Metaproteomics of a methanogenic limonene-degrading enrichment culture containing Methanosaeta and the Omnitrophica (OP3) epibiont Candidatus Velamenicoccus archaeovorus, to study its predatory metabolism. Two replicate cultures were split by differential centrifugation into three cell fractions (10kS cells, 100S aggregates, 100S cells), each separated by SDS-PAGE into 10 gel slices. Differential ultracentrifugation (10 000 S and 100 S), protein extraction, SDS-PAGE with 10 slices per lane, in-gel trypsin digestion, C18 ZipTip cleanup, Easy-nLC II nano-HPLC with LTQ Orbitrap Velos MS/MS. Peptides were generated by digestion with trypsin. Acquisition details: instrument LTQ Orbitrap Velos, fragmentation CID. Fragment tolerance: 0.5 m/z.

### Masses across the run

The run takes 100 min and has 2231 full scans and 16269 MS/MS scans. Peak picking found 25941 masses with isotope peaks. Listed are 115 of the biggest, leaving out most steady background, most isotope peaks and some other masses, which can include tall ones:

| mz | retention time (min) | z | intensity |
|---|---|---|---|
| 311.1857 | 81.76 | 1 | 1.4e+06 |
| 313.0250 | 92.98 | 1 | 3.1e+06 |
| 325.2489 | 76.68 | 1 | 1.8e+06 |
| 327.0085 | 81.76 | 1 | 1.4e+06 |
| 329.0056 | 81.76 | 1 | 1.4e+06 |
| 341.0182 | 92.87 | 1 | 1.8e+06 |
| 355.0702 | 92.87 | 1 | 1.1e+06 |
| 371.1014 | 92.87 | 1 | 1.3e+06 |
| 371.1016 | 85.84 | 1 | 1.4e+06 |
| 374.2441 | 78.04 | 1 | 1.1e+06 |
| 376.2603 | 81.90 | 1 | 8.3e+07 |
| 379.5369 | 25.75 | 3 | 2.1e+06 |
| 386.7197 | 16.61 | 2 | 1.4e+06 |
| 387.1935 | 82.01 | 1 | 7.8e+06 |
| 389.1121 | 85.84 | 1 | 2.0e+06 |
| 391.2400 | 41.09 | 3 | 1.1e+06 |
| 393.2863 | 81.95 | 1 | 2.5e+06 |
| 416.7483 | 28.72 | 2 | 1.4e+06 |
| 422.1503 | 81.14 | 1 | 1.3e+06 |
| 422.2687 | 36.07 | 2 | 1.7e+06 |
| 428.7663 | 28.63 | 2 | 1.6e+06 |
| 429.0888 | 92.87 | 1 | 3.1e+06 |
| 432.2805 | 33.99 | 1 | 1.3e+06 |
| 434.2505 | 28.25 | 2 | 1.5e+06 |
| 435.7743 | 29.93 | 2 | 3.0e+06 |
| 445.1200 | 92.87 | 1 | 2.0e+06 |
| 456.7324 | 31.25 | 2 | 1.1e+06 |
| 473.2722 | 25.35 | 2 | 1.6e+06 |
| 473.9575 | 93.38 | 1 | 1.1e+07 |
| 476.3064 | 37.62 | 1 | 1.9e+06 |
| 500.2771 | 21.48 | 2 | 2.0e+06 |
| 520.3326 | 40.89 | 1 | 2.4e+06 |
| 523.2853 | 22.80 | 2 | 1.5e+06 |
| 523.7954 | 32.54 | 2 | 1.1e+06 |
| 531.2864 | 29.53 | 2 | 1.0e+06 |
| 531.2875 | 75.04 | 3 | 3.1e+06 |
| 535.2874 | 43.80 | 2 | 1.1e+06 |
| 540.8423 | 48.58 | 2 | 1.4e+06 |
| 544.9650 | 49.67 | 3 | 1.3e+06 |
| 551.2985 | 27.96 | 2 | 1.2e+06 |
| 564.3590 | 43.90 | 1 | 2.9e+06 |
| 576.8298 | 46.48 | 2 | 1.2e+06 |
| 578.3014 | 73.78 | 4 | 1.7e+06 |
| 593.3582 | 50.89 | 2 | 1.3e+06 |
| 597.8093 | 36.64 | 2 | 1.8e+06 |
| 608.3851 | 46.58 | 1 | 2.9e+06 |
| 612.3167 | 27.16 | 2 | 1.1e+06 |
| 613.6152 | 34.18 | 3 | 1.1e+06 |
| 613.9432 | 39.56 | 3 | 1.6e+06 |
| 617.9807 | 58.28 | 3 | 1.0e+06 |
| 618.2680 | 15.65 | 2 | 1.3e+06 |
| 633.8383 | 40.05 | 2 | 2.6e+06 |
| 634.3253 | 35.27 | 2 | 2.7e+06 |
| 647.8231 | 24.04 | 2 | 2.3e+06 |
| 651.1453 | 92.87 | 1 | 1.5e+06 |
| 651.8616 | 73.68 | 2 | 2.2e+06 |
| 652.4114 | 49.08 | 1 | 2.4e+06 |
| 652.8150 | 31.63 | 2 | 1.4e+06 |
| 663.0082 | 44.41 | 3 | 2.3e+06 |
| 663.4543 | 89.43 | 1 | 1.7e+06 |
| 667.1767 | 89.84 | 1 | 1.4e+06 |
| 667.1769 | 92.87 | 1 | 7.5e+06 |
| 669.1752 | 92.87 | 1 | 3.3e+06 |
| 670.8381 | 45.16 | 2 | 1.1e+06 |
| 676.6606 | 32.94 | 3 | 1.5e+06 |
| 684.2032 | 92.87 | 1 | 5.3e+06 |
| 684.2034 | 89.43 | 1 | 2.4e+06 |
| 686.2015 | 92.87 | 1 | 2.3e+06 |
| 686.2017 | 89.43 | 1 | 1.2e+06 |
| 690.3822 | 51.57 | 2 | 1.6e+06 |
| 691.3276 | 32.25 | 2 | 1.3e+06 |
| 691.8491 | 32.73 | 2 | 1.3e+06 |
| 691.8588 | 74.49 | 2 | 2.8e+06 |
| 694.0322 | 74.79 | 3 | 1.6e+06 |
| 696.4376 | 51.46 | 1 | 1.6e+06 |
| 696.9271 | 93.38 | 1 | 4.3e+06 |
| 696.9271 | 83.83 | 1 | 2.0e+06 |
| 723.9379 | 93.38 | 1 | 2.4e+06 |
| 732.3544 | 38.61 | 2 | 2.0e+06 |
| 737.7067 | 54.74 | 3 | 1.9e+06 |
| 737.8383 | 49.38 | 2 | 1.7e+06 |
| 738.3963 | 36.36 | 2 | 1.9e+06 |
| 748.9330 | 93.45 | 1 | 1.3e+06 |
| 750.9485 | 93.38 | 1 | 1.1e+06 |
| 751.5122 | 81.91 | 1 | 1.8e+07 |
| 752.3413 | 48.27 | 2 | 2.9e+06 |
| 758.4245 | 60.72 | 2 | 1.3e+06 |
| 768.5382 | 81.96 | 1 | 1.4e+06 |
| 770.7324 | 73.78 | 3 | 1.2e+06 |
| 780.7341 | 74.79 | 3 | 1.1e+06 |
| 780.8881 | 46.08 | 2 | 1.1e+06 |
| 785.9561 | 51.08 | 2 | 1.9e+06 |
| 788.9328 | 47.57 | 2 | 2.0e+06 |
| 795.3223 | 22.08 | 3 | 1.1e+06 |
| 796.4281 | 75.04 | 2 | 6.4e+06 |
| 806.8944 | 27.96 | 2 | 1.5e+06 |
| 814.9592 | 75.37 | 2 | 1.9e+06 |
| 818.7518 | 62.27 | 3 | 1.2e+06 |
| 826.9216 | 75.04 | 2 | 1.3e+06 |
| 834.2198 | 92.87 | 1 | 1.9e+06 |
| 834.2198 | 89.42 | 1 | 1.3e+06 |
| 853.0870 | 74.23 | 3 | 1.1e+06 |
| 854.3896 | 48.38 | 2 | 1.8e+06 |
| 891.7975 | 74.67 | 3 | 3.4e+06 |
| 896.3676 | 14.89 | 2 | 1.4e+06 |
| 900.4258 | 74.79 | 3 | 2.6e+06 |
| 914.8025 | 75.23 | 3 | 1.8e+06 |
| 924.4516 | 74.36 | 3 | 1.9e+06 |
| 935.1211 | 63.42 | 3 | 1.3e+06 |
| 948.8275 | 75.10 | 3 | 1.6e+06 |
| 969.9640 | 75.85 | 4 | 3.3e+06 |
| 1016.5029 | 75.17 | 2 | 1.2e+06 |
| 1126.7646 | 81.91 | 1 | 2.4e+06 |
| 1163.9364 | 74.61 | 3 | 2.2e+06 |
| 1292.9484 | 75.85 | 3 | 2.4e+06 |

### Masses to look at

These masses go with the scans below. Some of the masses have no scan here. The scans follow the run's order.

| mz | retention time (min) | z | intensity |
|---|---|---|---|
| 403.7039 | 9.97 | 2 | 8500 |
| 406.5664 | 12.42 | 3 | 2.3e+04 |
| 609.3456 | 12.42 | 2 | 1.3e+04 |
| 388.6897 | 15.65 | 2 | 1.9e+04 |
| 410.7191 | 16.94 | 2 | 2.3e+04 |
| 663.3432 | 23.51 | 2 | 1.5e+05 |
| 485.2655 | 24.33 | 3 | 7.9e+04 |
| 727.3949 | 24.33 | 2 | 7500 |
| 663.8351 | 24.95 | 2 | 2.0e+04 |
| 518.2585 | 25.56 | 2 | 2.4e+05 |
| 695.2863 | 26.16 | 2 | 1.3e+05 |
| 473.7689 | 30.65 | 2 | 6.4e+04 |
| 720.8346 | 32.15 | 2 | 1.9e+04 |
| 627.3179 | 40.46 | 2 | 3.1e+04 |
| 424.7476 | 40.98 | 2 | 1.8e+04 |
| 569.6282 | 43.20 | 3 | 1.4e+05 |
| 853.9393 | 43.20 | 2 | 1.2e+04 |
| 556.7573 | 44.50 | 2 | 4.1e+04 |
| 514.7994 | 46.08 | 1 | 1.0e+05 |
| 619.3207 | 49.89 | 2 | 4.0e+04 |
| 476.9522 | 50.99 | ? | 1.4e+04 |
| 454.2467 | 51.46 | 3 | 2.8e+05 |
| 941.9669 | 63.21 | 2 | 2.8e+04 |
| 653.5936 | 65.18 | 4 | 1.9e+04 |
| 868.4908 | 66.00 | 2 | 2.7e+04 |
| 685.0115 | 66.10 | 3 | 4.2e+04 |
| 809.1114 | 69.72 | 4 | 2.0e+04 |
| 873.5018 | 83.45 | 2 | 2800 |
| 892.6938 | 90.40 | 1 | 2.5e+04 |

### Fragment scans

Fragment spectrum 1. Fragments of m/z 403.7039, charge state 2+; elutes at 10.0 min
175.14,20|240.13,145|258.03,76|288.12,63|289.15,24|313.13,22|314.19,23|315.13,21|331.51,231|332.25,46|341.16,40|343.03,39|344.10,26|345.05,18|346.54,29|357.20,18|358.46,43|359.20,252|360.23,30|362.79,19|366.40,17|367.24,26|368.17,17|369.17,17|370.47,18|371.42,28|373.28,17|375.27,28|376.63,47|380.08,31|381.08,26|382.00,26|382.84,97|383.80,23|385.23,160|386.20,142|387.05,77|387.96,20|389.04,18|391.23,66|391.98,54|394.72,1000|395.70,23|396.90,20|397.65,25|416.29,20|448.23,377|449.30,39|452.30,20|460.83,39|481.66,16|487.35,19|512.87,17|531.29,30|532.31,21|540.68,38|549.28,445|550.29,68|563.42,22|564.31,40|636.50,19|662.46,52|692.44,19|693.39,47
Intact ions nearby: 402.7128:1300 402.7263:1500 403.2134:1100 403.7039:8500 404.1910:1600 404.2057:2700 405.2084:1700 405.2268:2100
Best candidate: GSITGTDR
Probability correct: 0.99
Marked peaks:
mz,ion
240.13,b3-H2O+
331.51,y6++
341.16,b4-H2O+
359.20,b4+
360.23,b4+ isotope
391.23,y3+
394.72,p-H2O++
448.23,y4+
449.30,y4+ isotope
531.29,y5-H2O+
549.28,y5+
550.29,y5+ isotope

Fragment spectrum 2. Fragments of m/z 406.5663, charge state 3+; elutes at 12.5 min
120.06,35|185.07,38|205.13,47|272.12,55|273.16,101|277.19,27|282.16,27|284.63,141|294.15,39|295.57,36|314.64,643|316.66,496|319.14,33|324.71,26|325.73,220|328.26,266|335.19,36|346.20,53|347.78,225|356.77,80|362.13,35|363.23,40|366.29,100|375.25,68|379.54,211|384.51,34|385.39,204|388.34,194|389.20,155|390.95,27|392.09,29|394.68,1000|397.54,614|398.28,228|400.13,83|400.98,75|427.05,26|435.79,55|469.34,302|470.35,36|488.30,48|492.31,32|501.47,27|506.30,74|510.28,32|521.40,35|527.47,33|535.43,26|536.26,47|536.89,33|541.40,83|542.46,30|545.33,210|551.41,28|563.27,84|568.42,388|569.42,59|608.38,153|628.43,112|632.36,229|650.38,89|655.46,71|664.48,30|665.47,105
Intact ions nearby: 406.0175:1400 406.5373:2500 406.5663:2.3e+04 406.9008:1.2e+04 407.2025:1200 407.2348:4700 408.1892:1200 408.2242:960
Best candidate: KNIIVSGGTGSGK
Probability correct: 0.99
Marked peaks:
mz,ion
273.16,y3-H2O+ or y7-H2O++
282.16,y7++
284.63,b5++
316.66,y8-H2O++
325.73,y8++
328.26,a3+ or b6++
347.78,b7-H2O++
356.77,b7++
366.29,y9-H2O++
375.25,y9++
385.39,b8++
435.79,b9++
469.34,b4+
470.35,b4+ isotope
506.30,y6+
545.33,y12++ or y7-H2O+
551.41,b5-NH3+
563.27,y7+
568.42,b5+
569.42,b5+ isotope
632.36,y8-H2O+
650.38,y8+
655.46,b6+

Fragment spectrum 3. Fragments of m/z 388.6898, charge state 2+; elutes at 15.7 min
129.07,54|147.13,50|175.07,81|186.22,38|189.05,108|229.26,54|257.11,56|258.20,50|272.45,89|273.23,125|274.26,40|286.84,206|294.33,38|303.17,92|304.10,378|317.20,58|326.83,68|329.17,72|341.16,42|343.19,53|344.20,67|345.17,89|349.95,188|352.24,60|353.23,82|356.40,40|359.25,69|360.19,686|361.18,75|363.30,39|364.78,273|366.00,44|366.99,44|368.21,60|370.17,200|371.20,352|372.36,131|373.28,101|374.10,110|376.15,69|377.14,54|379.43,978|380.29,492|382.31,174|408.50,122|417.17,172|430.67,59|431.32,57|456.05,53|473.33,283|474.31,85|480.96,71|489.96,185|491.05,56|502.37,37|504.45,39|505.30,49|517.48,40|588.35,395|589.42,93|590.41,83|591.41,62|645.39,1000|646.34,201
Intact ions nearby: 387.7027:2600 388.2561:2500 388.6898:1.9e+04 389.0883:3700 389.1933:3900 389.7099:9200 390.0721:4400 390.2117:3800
Best candidate: MGDLGQR
Probability correct: 0.99
Marked peaks:
mz,ion
175.07,y1+
189.05,b2+
303.17,y2+
304.10,b3+
343.19,y3-NH3+
360.19,y3+
361.18,y3+ isotope
379.43,p-H2O++
417.17,b4+
473.33,y4+
474.31,y4+ isotope
588.35,y5+
589.42,y5+ isotope
645.39,y6+
646.34,y6+ isotope

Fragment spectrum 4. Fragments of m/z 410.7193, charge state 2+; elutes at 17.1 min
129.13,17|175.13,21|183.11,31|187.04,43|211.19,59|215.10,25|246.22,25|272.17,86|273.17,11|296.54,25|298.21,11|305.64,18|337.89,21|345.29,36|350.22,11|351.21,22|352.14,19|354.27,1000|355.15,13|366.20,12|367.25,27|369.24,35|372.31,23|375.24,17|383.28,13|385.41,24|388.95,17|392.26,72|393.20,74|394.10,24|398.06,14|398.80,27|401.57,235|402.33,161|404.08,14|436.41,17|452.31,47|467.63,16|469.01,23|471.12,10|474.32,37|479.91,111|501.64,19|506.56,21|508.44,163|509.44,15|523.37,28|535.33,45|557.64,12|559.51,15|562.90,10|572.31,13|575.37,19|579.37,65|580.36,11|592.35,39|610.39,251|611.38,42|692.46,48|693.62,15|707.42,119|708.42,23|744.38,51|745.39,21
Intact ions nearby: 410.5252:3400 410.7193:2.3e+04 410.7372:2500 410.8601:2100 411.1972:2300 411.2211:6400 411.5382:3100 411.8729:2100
Best candidate: IPSAYNR
Probability correct: 0.95
Marked peaks:
mz,ion
175.13,y1+
211.19,b2+
272.17,y2-NH3+
351.21,b4-H2O+
354.27,y6++
369.24,b4+
401.57,p-H2O++
452.31,y3+
523.37,y4+
592.35,y5-H2O+
610.39,y5+
611.38,y5+ isotope
707.42,y6+
708.42,y6+ isotope

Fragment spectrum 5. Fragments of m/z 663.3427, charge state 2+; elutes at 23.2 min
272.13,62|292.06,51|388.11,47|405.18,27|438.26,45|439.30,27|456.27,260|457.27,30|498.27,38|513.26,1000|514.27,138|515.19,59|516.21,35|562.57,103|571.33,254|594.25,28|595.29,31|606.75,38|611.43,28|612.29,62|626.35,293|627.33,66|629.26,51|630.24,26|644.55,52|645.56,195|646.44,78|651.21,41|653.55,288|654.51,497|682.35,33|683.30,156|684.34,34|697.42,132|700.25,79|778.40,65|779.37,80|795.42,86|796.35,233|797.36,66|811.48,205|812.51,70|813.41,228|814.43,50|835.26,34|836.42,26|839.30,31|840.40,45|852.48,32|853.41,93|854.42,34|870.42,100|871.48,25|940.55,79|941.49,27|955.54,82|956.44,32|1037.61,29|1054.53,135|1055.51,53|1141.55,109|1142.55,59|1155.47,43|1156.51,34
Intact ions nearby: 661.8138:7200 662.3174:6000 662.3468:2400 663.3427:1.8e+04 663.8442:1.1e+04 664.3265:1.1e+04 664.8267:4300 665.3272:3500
Best candidate: LASNENALGPSPR
Probability correct: 0.99
Marked peaks:
mz,ion
438.26,y4-H2O+
456.27,y4+
457.27,y4+ isotope
498.27,b5-NH3+
513.26,y5+
514.27,y5+ isotope
571.33,y11++
612.29,b6-NH3+
626.35,y6+
627.33,y6+ isotope
629.26,b6+
630.24,b6+ isotope
654.51,p-H2O++
682.35,b7-H2O+
683.30,b7-NH3+
684.34,b7-NH3+ isotope
697.42,y7+
700.25,b7+
795.42,b8-H2O+
796.35,b8-NH3+
797.36,b8-NH3+ isotope
811.48,y8+
812.51,y8+ isotope
813.41,b8+
814.43,b8+ isotope
852.48,b9-H2O+
853.41,b9-NH3+
854.42,b9-NH3+ isotope
870.42,b9+
871.48,b9+ isotope
940.55,y9+
941.49,y9+ isotope
1054.53,y10+ or b11+
1141.55,y11+
1142.55,y11+ isotope

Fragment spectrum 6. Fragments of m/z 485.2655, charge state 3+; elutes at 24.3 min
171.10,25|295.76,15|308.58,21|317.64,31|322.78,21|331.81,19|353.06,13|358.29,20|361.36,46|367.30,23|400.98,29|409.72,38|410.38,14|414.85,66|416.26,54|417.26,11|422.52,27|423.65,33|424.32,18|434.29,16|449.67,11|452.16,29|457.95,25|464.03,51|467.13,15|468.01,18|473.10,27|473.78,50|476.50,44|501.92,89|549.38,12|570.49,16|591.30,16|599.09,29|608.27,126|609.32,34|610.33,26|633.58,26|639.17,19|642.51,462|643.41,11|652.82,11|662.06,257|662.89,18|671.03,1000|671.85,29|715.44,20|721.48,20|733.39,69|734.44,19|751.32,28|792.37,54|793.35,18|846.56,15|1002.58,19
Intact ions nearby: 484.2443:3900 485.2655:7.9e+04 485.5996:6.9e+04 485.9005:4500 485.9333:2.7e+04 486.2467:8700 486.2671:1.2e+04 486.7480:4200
Best candidate: IGSGHPIAIQSM[Oxidation]VK
Probability correct: 0.99
Marked peaks:
mz,ion
171.10,b2+
322.78,b7-H2O++
367.30,b8++
414.85,b9-H2O++
423.65,b9++
452.16,b5+
501.92,y9++
608.27,y5+
609.32,y5+ isotope
642.51,y12++
662.06,y13-H2O++
671.03,y13++
721.48,y6+
733.39,b8+
734.44,b8+ isotope
792.37,y7+
793.35,y7+ isotope

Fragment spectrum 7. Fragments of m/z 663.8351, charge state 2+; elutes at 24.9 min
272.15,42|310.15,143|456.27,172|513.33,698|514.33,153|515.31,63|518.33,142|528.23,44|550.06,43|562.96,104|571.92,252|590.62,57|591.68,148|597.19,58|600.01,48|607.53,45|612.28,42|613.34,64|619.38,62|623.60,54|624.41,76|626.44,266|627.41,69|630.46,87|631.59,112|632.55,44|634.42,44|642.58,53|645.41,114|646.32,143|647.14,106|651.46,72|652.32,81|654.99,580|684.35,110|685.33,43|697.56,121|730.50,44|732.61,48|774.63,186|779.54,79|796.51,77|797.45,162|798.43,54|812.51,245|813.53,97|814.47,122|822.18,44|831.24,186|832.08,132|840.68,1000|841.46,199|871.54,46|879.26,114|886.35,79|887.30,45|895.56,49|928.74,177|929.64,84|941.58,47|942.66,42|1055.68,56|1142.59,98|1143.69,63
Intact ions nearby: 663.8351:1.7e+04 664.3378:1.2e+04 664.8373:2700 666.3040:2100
Against scan 5, this peptide measures about 0.98 Da heavier. Shared peaks include that scan's y4+, y5+, y6+ and y7+.
Best candidate: LASNEN[Deamidated]ALGPSPR
Probability correct: 0.99
Marked peaks:
mz,ion
456.27,y4+
513.33,y5+
514.33,y5+ isotope
515.31,b5+
562.96,y11-H2O++
571.92,y11++
607.53,y12++
612.28,b6-H2O+
613.34,b6-NH3+
626.44,y6+
627.41,y6+ isotope
630.46,b6+
654.99,p-H2O++
684.35,b7-NH3+
685.33,b7-NH3+ isotope
697.56,y7+
796.51,b8-H2O+
797.45,b8-NH3+
798.43,b8-NH3+ isotope
812.51,y8+
813.53,y8+ isotope
814.47,b8+
871.54,b9+
941.58,y9+
1142.59,y11+
1143.69,y11+ isotope

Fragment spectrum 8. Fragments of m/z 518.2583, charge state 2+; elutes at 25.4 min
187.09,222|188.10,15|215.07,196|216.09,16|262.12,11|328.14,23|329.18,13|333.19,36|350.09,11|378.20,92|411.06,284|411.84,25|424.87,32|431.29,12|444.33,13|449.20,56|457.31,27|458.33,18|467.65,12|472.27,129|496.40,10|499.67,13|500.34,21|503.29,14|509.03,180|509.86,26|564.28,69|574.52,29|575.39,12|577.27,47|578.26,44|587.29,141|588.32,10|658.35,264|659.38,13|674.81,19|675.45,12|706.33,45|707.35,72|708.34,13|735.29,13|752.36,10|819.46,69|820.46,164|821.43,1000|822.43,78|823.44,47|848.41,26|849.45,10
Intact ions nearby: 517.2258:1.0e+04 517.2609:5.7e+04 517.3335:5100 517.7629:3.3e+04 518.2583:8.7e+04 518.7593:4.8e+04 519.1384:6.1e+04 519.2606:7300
Best candidate: TLYADPAER
Probability correct: 0.99
Marked peaks:
mz,ion
187.09,a2+
215.07,b2+
378.20,b3+
411.06,y7++
449.20,b4+
472.27,y4+
509.03,p-H2O++
564.28,b5+
587.29,y5+
588.32,y5+ isotope
658.35,y6+
659.38,y6+ isotope
821.43,y7+
822.43,y7+ isotope

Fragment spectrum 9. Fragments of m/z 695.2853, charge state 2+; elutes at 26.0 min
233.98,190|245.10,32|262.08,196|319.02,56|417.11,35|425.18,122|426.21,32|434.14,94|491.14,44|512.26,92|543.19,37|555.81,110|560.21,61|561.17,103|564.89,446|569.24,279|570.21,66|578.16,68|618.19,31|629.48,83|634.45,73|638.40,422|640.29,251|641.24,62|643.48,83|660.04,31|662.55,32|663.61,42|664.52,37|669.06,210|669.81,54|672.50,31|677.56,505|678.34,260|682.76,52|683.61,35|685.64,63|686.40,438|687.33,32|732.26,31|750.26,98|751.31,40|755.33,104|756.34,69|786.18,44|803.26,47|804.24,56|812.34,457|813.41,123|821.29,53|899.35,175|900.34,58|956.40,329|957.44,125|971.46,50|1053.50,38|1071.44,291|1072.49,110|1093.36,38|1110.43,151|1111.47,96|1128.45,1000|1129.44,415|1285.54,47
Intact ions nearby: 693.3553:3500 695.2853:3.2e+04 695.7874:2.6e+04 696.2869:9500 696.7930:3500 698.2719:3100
Best candidate: NFGDGSGDAGSYSR
Probability correct: 0.99
Marked peaks:
mz,ion
233.98,a2+
262.08,b2+ or y2+
319.02,b3+
417.11,b4-NH3+
425.18,y3+
426.21,y3+ isotope
434.14,b4+
491.14,b5+
512.26,y4+
555.81,y12-H2O++
560.21,b6-H2O+
561.17,b6-NH3+
564.89,y12++
569.24,y5+
570.21,y5+ isotope
578.16,b6+
618.19,b7-NH3+
629.48,y13-H2O++
638.40,y13++
640.29,y6+
641.24,y6+ isotope
686.40,p-H2O++
732.26,b8-H2O+
750.26,b8+
751.31,b8+ isotope
755.33,y7+
803.26,b9-H2O+
804.24,b9-NH3+
812.34,y8+
813.41,y8+ isotope
821.29,b9+
899.35,y9+
900.34,y9+ isotope
956.40,y10+
957.44,y10+ isotope
1053.50,y11-H2O+
1071.44,y11+
1072.49,y11+ isotope
1110.43,b12-H2O+ or y12-H2O+
1128.45,y12+
1129.44,y12+ isotope

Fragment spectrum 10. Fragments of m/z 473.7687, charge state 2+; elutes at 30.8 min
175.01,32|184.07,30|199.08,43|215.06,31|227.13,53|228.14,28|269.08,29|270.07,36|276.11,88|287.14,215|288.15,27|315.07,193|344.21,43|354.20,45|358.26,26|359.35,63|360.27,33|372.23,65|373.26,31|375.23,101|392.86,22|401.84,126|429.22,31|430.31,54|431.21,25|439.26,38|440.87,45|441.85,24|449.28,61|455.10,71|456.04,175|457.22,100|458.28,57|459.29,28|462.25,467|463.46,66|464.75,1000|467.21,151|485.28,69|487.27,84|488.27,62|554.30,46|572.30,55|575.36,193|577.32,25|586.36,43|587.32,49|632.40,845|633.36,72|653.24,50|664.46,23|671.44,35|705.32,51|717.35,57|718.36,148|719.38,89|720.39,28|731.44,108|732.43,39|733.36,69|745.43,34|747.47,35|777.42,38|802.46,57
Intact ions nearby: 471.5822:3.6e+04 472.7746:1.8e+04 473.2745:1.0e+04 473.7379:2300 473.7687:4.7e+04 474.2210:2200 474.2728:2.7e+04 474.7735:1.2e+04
Best candidate: GSGLGLSVTR
Probability correct: 0.99
Marked peaks:
mz,ion
184.07,b3-H2O+
276.11,y2+
287.14,a4+
315.07,b4+
344.21,a5+
354.20,b5-H2O+
372.23,b5+
375.23,y3+
401.84,y8++
462.25,y4+
464.75,p-H2O++
467.21,b6-H2O+
485.28,b6+
554.30,b7-H2O+
572.30,b7+
575.36,y5+
632.40,y6+
633.36,y6+ isotope
671.44,b8+
745.43,y7+
802.46,y8+

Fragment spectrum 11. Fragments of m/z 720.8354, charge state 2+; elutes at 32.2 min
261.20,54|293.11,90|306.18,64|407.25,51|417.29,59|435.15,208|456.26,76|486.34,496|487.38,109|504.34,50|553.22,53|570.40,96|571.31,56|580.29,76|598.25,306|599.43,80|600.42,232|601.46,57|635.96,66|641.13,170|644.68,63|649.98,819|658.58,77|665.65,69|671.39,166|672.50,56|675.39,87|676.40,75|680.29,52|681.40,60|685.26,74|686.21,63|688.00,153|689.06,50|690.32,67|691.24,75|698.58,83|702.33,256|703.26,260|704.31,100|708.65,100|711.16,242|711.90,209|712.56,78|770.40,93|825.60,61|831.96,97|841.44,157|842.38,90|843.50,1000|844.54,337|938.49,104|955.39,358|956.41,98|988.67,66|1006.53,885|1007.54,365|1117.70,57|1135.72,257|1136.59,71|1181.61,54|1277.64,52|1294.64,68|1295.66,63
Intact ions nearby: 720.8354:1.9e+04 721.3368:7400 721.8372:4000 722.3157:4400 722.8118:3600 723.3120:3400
Best candidate: AAYEYDGANPELK
Probability correct: 0.99
Marked peaks:
mz,ion
306.18,b3+
407.25,a4+
417.29,b4-H2O+
435.15,b4+
486.34,y4+
487.38,y4+ isotope
570.40,a5+
580.29,b5-H2O+
598.25,b5+
599.43,b5+ isotope
600.42,y5+
601.46,y5+ isotope
649.98,y11++
671.39,y6+
672.50,y6+ isotope
711.90,p-H2O++
770.40,b7+
825.60,y8-H2O+
841.44,b8+
842.38,b8+ isotope
843.50,y8+
844.54,y8+ isotope
938.49,b9-NH3+
955.39,b9+
956.41,b9+ isotope
988.67,y9-H2O+
1006.53,y9+
1007.54,y9+ isotope
1117.70,y10-H2O+
1135.72,y10+
1136.59,y10+ isotope
1181.61,b11+
1277.64,b12-NH3+
1294.64,b12+
1295.66,b12+ isotope

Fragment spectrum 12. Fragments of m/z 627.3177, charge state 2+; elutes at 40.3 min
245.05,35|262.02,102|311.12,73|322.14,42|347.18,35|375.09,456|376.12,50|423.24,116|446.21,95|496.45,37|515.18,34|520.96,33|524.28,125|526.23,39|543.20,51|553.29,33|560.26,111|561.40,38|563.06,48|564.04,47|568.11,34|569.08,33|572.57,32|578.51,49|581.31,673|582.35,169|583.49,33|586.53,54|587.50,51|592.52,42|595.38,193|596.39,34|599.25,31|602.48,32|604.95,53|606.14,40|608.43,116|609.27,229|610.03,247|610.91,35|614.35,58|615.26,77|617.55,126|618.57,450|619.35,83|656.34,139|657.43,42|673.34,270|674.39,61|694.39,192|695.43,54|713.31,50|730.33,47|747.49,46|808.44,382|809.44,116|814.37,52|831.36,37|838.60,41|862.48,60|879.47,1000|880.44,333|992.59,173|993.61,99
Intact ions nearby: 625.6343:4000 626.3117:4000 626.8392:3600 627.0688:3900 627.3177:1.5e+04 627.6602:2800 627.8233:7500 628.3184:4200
Best candidate: M[Oxidation]NIANIGTTFR
Probability correct: 0.99
Marked peaks:
mz,ion
245.05,b2-NH3+
262.02,b2+
322.14,y2+
347.18,a3+
375.09,b3+
376.12,b3+ isotope
423.24,y3+
446.21,b4+
524.28,y4+
543.20,b5-NH3+
560.26,b5+
561.40,b5+ isotope
581.31,y5+
582.35,y5+ isotope
618.57,p-H2O++
656.34,b6-NH3+
657.43,b6-NH3+ isotope
673.34,b6+
674.39,b6+ isotope
694.39,y6+
695.43,y6+ isotope
713.31,b7-NH3+
730.33,b7+
808.44,y7+
809.44,y7+ isotope
814.37,b8-NH3+
831.36,b8+
862.48,y8-NH3+
879.47,y8+
880.44,y8+ isotope
992.59,y9+
993.61,y9+ isotope

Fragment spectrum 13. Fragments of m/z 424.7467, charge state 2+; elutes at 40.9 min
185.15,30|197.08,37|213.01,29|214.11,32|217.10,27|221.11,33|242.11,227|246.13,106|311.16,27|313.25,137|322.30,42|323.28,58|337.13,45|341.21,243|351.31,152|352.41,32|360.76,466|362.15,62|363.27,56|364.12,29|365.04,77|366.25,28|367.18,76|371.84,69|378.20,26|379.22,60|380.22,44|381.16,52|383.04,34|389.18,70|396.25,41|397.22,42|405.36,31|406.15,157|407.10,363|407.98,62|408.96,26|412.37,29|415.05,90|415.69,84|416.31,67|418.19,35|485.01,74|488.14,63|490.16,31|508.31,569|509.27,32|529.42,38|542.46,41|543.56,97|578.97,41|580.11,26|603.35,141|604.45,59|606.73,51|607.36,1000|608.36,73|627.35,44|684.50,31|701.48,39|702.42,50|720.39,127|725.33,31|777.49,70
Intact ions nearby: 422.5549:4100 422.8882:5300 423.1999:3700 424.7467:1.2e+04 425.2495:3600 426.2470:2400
Best candidate: AGIVFDVK
Probability correct: 0.99
Marked peaks:
mz,ion
214.11,a3+
242.11,b3+
246.13,y2+
323.28,b4-H2O+
341.21,b4+
360.76,y6++
415.69,p-H2O++
508.31,y4+
509.27,y4+ isotope
603.35,b6+
604.45,b6+ isotope
607.36,y5+
608.36,y5+ isotope
720.39,y6+
777.49,y7+

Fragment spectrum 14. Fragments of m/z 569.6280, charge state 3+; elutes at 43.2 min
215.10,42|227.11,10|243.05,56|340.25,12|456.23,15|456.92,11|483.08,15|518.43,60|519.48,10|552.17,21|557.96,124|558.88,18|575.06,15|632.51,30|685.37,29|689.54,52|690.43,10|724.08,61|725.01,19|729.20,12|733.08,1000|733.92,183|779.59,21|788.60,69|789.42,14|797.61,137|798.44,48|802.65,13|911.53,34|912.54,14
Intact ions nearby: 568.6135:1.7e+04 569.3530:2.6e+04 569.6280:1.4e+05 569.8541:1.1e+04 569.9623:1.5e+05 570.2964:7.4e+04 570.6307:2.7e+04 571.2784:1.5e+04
Best candidate: LESNDLGEQTGLFKR
Probability correct: 0.99
Marked peaks:
mz,ion
215.10,a2+
243.05,b2+
518.43,y9++
632.51,y11++
689.54,y12++
729.20,b7+
733.08,y13++
797.61,y14++

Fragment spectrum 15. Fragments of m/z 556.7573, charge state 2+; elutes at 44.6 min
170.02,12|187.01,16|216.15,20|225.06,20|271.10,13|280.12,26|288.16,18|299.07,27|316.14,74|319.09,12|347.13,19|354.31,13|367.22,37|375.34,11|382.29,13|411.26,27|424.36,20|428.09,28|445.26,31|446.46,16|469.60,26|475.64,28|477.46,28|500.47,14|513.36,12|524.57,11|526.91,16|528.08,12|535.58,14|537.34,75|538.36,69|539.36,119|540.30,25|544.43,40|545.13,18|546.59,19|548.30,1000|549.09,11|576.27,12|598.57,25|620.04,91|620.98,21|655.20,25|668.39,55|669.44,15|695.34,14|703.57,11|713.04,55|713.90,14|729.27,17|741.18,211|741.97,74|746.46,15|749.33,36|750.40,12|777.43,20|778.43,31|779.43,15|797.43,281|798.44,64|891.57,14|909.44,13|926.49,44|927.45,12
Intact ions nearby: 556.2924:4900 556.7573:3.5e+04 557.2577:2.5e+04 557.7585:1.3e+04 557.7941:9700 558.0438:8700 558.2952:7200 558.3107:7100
Best candidate: WEEMGLYGK
Probability correct: 0.99
Marked peaks:
mz,ion
316.14,b2+
367.22,y3+
445.26,b3+
537.34,y5+
668.39,y6+
669.44,y6+ isotope
797.43,y7+
798.44,y7+ isotope
926.49,y8+
927.45,y8+ isotope

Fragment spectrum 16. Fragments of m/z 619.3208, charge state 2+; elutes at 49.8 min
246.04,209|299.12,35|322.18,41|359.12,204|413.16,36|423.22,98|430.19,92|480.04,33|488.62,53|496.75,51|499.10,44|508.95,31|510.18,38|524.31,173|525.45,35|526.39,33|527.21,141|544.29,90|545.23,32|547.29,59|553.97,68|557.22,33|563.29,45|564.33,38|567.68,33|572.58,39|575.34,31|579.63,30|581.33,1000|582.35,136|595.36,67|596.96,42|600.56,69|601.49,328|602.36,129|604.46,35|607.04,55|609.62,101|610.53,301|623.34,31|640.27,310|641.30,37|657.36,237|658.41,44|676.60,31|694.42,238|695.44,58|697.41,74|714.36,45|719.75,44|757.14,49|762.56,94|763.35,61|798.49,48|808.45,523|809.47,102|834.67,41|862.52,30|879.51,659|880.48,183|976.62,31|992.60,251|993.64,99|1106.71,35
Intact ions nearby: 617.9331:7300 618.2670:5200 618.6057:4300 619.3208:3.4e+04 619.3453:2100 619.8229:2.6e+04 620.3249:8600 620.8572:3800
Against scan 12, this peptide measures about 15.99 Da lighter. Recurring here: that scan's y2+, y3+, y4+, y5+, y6+, y7+, y8+ and y9+. Shifted by that mass: scan 12's b2+ to 246.04, b3+ to 359.12, b4+ to 430.19, b5+ to 544.29, b6+ to 657.36.
Best candidate: MNIANIGTTFR
Probability correct: 0.99
Marked peaks:
mz,ion
246.04,b2+
322.18,y2+
359.12,b3+
413.16,b4-NH3+
423.22,y3+
430.19,b4+
524.31,y4+
525.45,y4+ isotope
527.21,b5-NH3+
544.29,b5+
545.23,b5+ isotope
553.97,y10++
563.29,y5-H2O+
581.33,y5+
582.35,y5+ isotope
610.53,p-H2O++
640.27,b6-NH3+
641.30,b6-NH3+ isotope
657.36,b6+
658.41,b6+ isotope
694.42,y6+
695.44,y6+ isotope
697.41,b7-NH3+
714.36,b7+
798.49,b8-NH3+
808.45,y7+
809.47,y7+ isotope
862.52,y8-NH3+
879.51,y8+
880.48,y8+ isotope
992.60,y9+
993.64,y9+ isotope
1106.71,y10+

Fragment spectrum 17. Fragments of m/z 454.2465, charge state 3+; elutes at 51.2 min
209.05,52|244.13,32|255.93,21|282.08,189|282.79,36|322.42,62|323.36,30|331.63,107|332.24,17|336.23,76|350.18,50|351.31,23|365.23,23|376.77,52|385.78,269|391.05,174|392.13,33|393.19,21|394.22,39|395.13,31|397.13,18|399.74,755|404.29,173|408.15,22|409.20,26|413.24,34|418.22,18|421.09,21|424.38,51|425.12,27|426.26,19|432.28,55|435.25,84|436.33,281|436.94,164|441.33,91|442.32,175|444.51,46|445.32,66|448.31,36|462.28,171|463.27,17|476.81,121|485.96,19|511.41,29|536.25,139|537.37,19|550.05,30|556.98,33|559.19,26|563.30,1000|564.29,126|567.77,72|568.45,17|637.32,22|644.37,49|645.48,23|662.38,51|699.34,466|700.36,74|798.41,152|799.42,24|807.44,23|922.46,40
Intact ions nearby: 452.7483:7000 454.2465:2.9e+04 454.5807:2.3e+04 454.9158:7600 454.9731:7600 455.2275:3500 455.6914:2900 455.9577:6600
Best candidate: AHLVDYVTAFPK
Probability correct: 0.99
Marked peaks:
mz,ion
209.05,b2+
244.13,y2+
282.08,y5++
331.63,y6++
350.18,b6++
399.74,b7++
413.24,y7++
441.33,b8-H2O++
462.28,y4+
463.27,y4+ isotope
476.81,b9-H2O++
536.25,b5+
537.37,b5+ isotope
563.30,y5+
564.29,y5+ isotope
644.37,y6-H2O+
662.38,y6+
699.34,b6+
700.36,b6+ isotope
798.41,b7+
799.42,b7+ isotope
807.44,y7-H2O+
922.46,y8-H2O+

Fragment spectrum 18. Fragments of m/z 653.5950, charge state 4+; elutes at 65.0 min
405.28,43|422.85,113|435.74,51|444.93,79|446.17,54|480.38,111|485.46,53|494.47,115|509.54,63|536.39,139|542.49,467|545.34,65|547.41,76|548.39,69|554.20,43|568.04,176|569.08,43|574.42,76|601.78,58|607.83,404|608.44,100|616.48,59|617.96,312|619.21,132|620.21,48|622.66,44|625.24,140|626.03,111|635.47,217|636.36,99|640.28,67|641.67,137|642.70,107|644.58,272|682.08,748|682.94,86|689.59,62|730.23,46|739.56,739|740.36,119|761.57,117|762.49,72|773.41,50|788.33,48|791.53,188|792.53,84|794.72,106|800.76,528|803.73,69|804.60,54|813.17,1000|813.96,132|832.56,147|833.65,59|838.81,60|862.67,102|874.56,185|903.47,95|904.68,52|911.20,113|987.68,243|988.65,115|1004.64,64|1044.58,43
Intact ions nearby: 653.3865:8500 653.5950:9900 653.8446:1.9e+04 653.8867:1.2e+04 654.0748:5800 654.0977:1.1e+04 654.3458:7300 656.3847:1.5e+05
Best candidate: VLGLHVATPVFDGASENEVKEMLR
Probability correct: 0.99
Marked peaks:
mz,ion
494.47,b10++
542.49,y14+++
568.04,b11++
607.83,y16+++
617.96,y10++
641.67,y17+++
682.08,y12++
689.59,b14++
739.56,y13++
773.41,b8-H2O+
791.53,b8+
792.53,b8+ isotope
800.76,y22+++
813.17,y14++
862.67,y15++
911.20,y16++
987.68,b10+
988.65,b10+ isotope

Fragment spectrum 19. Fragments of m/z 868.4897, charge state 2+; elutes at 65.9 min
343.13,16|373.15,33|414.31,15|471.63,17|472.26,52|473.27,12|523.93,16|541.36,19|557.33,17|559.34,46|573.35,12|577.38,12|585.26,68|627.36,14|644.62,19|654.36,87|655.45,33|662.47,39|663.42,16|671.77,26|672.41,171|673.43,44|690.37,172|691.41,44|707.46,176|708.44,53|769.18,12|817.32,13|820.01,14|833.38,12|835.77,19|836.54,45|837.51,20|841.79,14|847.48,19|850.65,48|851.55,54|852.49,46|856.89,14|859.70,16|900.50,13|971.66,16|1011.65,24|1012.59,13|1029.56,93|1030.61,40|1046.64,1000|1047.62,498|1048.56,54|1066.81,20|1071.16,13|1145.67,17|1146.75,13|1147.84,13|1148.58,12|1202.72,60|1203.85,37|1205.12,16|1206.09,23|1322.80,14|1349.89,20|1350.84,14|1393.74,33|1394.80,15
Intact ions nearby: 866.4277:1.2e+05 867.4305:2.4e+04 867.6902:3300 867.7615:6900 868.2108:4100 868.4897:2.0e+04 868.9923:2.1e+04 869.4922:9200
Best candidate: LSSVFGVPIEPPVAPAR
Probability correct: 0.99
Marked peaks:
mz,ion
662.47,a7+
672.41,b7-H2O+
690.37,b7+
691.41,b7+ isotope
707.46,y7+
708.44,y7+ isotope
836.54,y8+
837.51,y8+ isotope
1011.65,b10-H2O+
1012.59,b10-H2O+ isotope
1029.56,b10+
1030.61,b10+ isotope
1046.64,y10+
1047.62,y10+ isotope
1202.72,y12+
1203.85,y12+ isotope
1393.74,b14+
1394.80,b14+ isotope

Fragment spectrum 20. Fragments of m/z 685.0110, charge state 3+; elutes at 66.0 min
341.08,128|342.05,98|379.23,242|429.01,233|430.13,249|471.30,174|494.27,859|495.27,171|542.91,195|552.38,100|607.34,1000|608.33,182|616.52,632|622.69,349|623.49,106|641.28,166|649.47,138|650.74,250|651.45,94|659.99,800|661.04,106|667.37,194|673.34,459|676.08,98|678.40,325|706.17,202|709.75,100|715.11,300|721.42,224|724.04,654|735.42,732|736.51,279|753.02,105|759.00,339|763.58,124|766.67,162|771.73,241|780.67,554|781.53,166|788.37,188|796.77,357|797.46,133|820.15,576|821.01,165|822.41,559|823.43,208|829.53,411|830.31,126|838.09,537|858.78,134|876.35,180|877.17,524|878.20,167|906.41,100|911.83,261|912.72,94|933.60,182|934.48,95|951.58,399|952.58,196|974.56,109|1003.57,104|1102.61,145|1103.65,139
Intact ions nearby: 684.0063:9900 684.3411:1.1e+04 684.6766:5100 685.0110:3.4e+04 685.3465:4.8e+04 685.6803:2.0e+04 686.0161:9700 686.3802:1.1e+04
Best candidate: KPSLDLDFSVESGAIDFGR
Probability correct: 0.99
Marked peaks:
mz,ion
379.23,y3+
494.27,y4+
495.27,y4+ isotope
542.91,b10-H2O++
607.34,y5+
608.33,y5+ isotope
616.52,b11++
659.99,b12++
678.40,y6+
724.04,b14++
735.42,y7+
736.51,y7+ isotope
780.67,b15++
822.41,y8+
823.43,y8+ isotope
838.09,b16++
951.58,y9+
952.58,y9+ isotope
1003.57,b9+
1102.61,b10+

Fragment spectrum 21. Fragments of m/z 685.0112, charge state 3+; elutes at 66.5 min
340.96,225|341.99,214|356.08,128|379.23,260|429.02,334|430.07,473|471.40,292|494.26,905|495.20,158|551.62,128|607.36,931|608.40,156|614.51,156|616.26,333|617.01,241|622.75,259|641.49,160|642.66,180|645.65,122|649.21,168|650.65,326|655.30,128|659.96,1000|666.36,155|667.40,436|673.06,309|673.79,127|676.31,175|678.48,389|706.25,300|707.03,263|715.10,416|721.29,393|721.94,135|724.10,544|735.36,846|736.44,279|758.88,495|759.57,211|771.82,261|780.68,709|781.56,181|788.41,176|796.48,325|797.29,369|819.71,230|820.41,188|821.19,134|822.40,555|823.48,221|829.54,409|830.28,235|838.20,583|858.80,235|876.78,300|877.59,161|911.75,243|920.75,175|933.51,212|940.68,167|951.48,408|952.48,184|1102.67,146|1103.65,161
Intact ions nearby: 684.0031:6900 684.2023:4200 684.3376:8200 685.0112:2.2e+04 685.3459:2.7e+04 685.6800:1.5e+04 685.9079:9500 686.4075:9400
The same precursor as scan 20 and at about the same time. Recurring here: scan 20's b16++, y3+, y4+, y5+, y6+, y7+, y8+ and y9+.
Best candidate: KPSLDLDFSVESGAIDFGR
Probability correct: 0.99
Marked peaks:
mz,ion
379.23,y3+
494.26,y4+
495.20,y4+ isotope
607.36,y5+
608.40,y5+ isotope
616.26,b11++
659.96,b12++
678.48,y6+
724.10,b14++
735.36,y7+
736.44,y7+ isotope
780.68,b15++
822.40,y8+
823.48,y8+ isotope
838.20,b16++
911.75,b17++
933.51,y9-H2O+
951.48,y9+
952.48,y9+ isotope
1102.67,b10+

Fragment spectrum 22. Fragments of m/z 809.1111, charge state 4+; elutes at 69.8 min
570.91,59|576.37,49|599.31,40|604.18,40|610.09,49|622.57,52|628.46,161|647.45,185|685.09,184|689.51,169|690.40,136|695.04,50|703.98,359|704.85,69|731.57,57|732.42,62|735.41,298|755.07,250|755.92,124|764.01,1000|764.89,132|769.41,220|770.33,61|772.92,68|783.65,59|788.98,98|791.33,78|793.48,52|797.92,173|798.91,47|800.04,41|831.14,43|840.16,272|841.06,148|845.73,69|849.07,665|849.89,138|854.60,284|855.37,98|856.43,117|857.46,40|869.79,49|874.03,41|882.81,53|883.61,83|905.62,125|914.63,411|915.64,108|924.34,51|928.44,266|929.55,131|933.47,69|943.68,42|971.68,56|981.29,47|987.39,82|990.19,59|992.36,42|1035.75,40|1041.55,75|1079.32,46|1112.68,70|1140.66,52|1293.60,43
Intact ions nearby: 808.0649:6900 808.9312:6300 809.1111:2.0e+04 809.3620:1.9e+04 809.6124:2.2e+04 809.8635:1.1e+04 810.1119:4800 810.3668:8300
Best candidate: unidentified

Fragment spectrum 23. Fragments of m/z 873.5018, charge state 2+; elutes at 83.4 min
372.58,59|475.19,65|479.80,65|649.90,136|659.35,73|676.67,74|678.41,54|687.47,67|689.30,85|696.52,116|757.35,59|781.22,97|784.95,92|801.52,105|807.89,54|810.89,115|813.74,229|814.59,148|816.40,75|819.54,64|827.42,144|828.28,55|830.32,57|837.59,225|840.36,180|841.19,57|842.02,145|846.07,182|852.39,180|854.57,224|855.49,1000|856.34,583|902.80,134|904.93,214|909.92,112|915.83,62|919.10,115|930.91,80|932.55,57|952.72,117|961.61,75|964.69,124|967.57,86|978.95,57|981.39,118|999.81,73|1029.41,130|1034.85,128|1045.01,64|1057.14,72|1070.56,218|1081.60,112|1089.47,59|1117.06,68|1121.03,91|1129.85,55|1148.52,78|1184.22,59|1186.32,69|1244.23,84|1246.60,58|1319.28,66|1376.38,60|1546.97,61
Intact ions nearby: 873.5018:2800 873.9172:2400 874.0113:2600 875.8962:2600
Best candidate: not identified

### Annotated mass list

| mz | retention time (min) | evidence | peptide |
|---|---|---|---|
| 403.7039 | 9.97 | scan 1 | GSITGTDR |
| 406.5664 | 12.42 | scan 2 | KNIIVSGGTGSGK |
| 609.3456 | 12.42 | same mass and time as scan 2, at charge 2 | KNIIVSGGTGSGK |
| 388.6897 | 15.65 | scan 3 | MGDLGQR |
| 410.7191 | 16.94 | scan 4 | IPSAYNR |
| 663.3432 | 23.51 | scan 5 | LASNENALGPSPR |
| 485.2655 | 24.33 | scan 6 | IGSGHPIAIQSM[Oxidation]VK |
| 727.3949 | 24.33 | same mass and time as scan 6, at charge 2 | IGSGHPIAIQSM[Oxidation]VK |
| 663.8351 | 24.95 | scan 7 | LASNEN[Deamidated]ALGPSPR |
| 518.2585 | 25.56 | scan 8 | TLYADPAER |
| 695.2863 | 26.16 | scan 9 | NFGDGSGDAGSYSR |
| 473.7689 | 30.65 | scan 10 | GSGLGLSVTR |
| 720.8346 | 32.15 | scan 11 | AAYEYDGANPELK |
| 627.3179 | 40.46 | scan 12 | M[Oxidation]NIANIGTTFR |
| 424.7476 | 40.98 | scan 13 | AGIVFDVK |
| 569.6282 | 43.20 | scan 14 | LESNDLGEQTGLFKR |
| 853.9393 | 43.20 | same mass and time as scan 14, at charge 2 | LESNDLGEQTGLFKR |
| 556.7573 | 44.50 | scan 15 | WEEMGLYGK |
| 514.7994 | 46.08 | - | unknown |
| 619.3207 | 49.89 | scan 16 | MNIANIGTTFR |
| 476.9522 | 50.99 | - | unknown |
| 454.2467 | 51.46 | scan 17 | AHLVDYVTAFPK |
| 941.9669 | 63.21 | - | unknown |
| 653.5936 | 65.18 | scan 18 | VLGLHVATPVFDGASENEVKEMLR |
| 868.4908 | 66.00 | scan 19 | LSSVFGVPIEPPVAPAR |
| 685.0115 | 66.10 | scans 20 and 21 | KPSLDLDFSVESGAIDFGR |
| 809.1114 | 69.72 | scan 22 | unknown |
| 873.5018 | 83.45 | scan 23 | unknown |
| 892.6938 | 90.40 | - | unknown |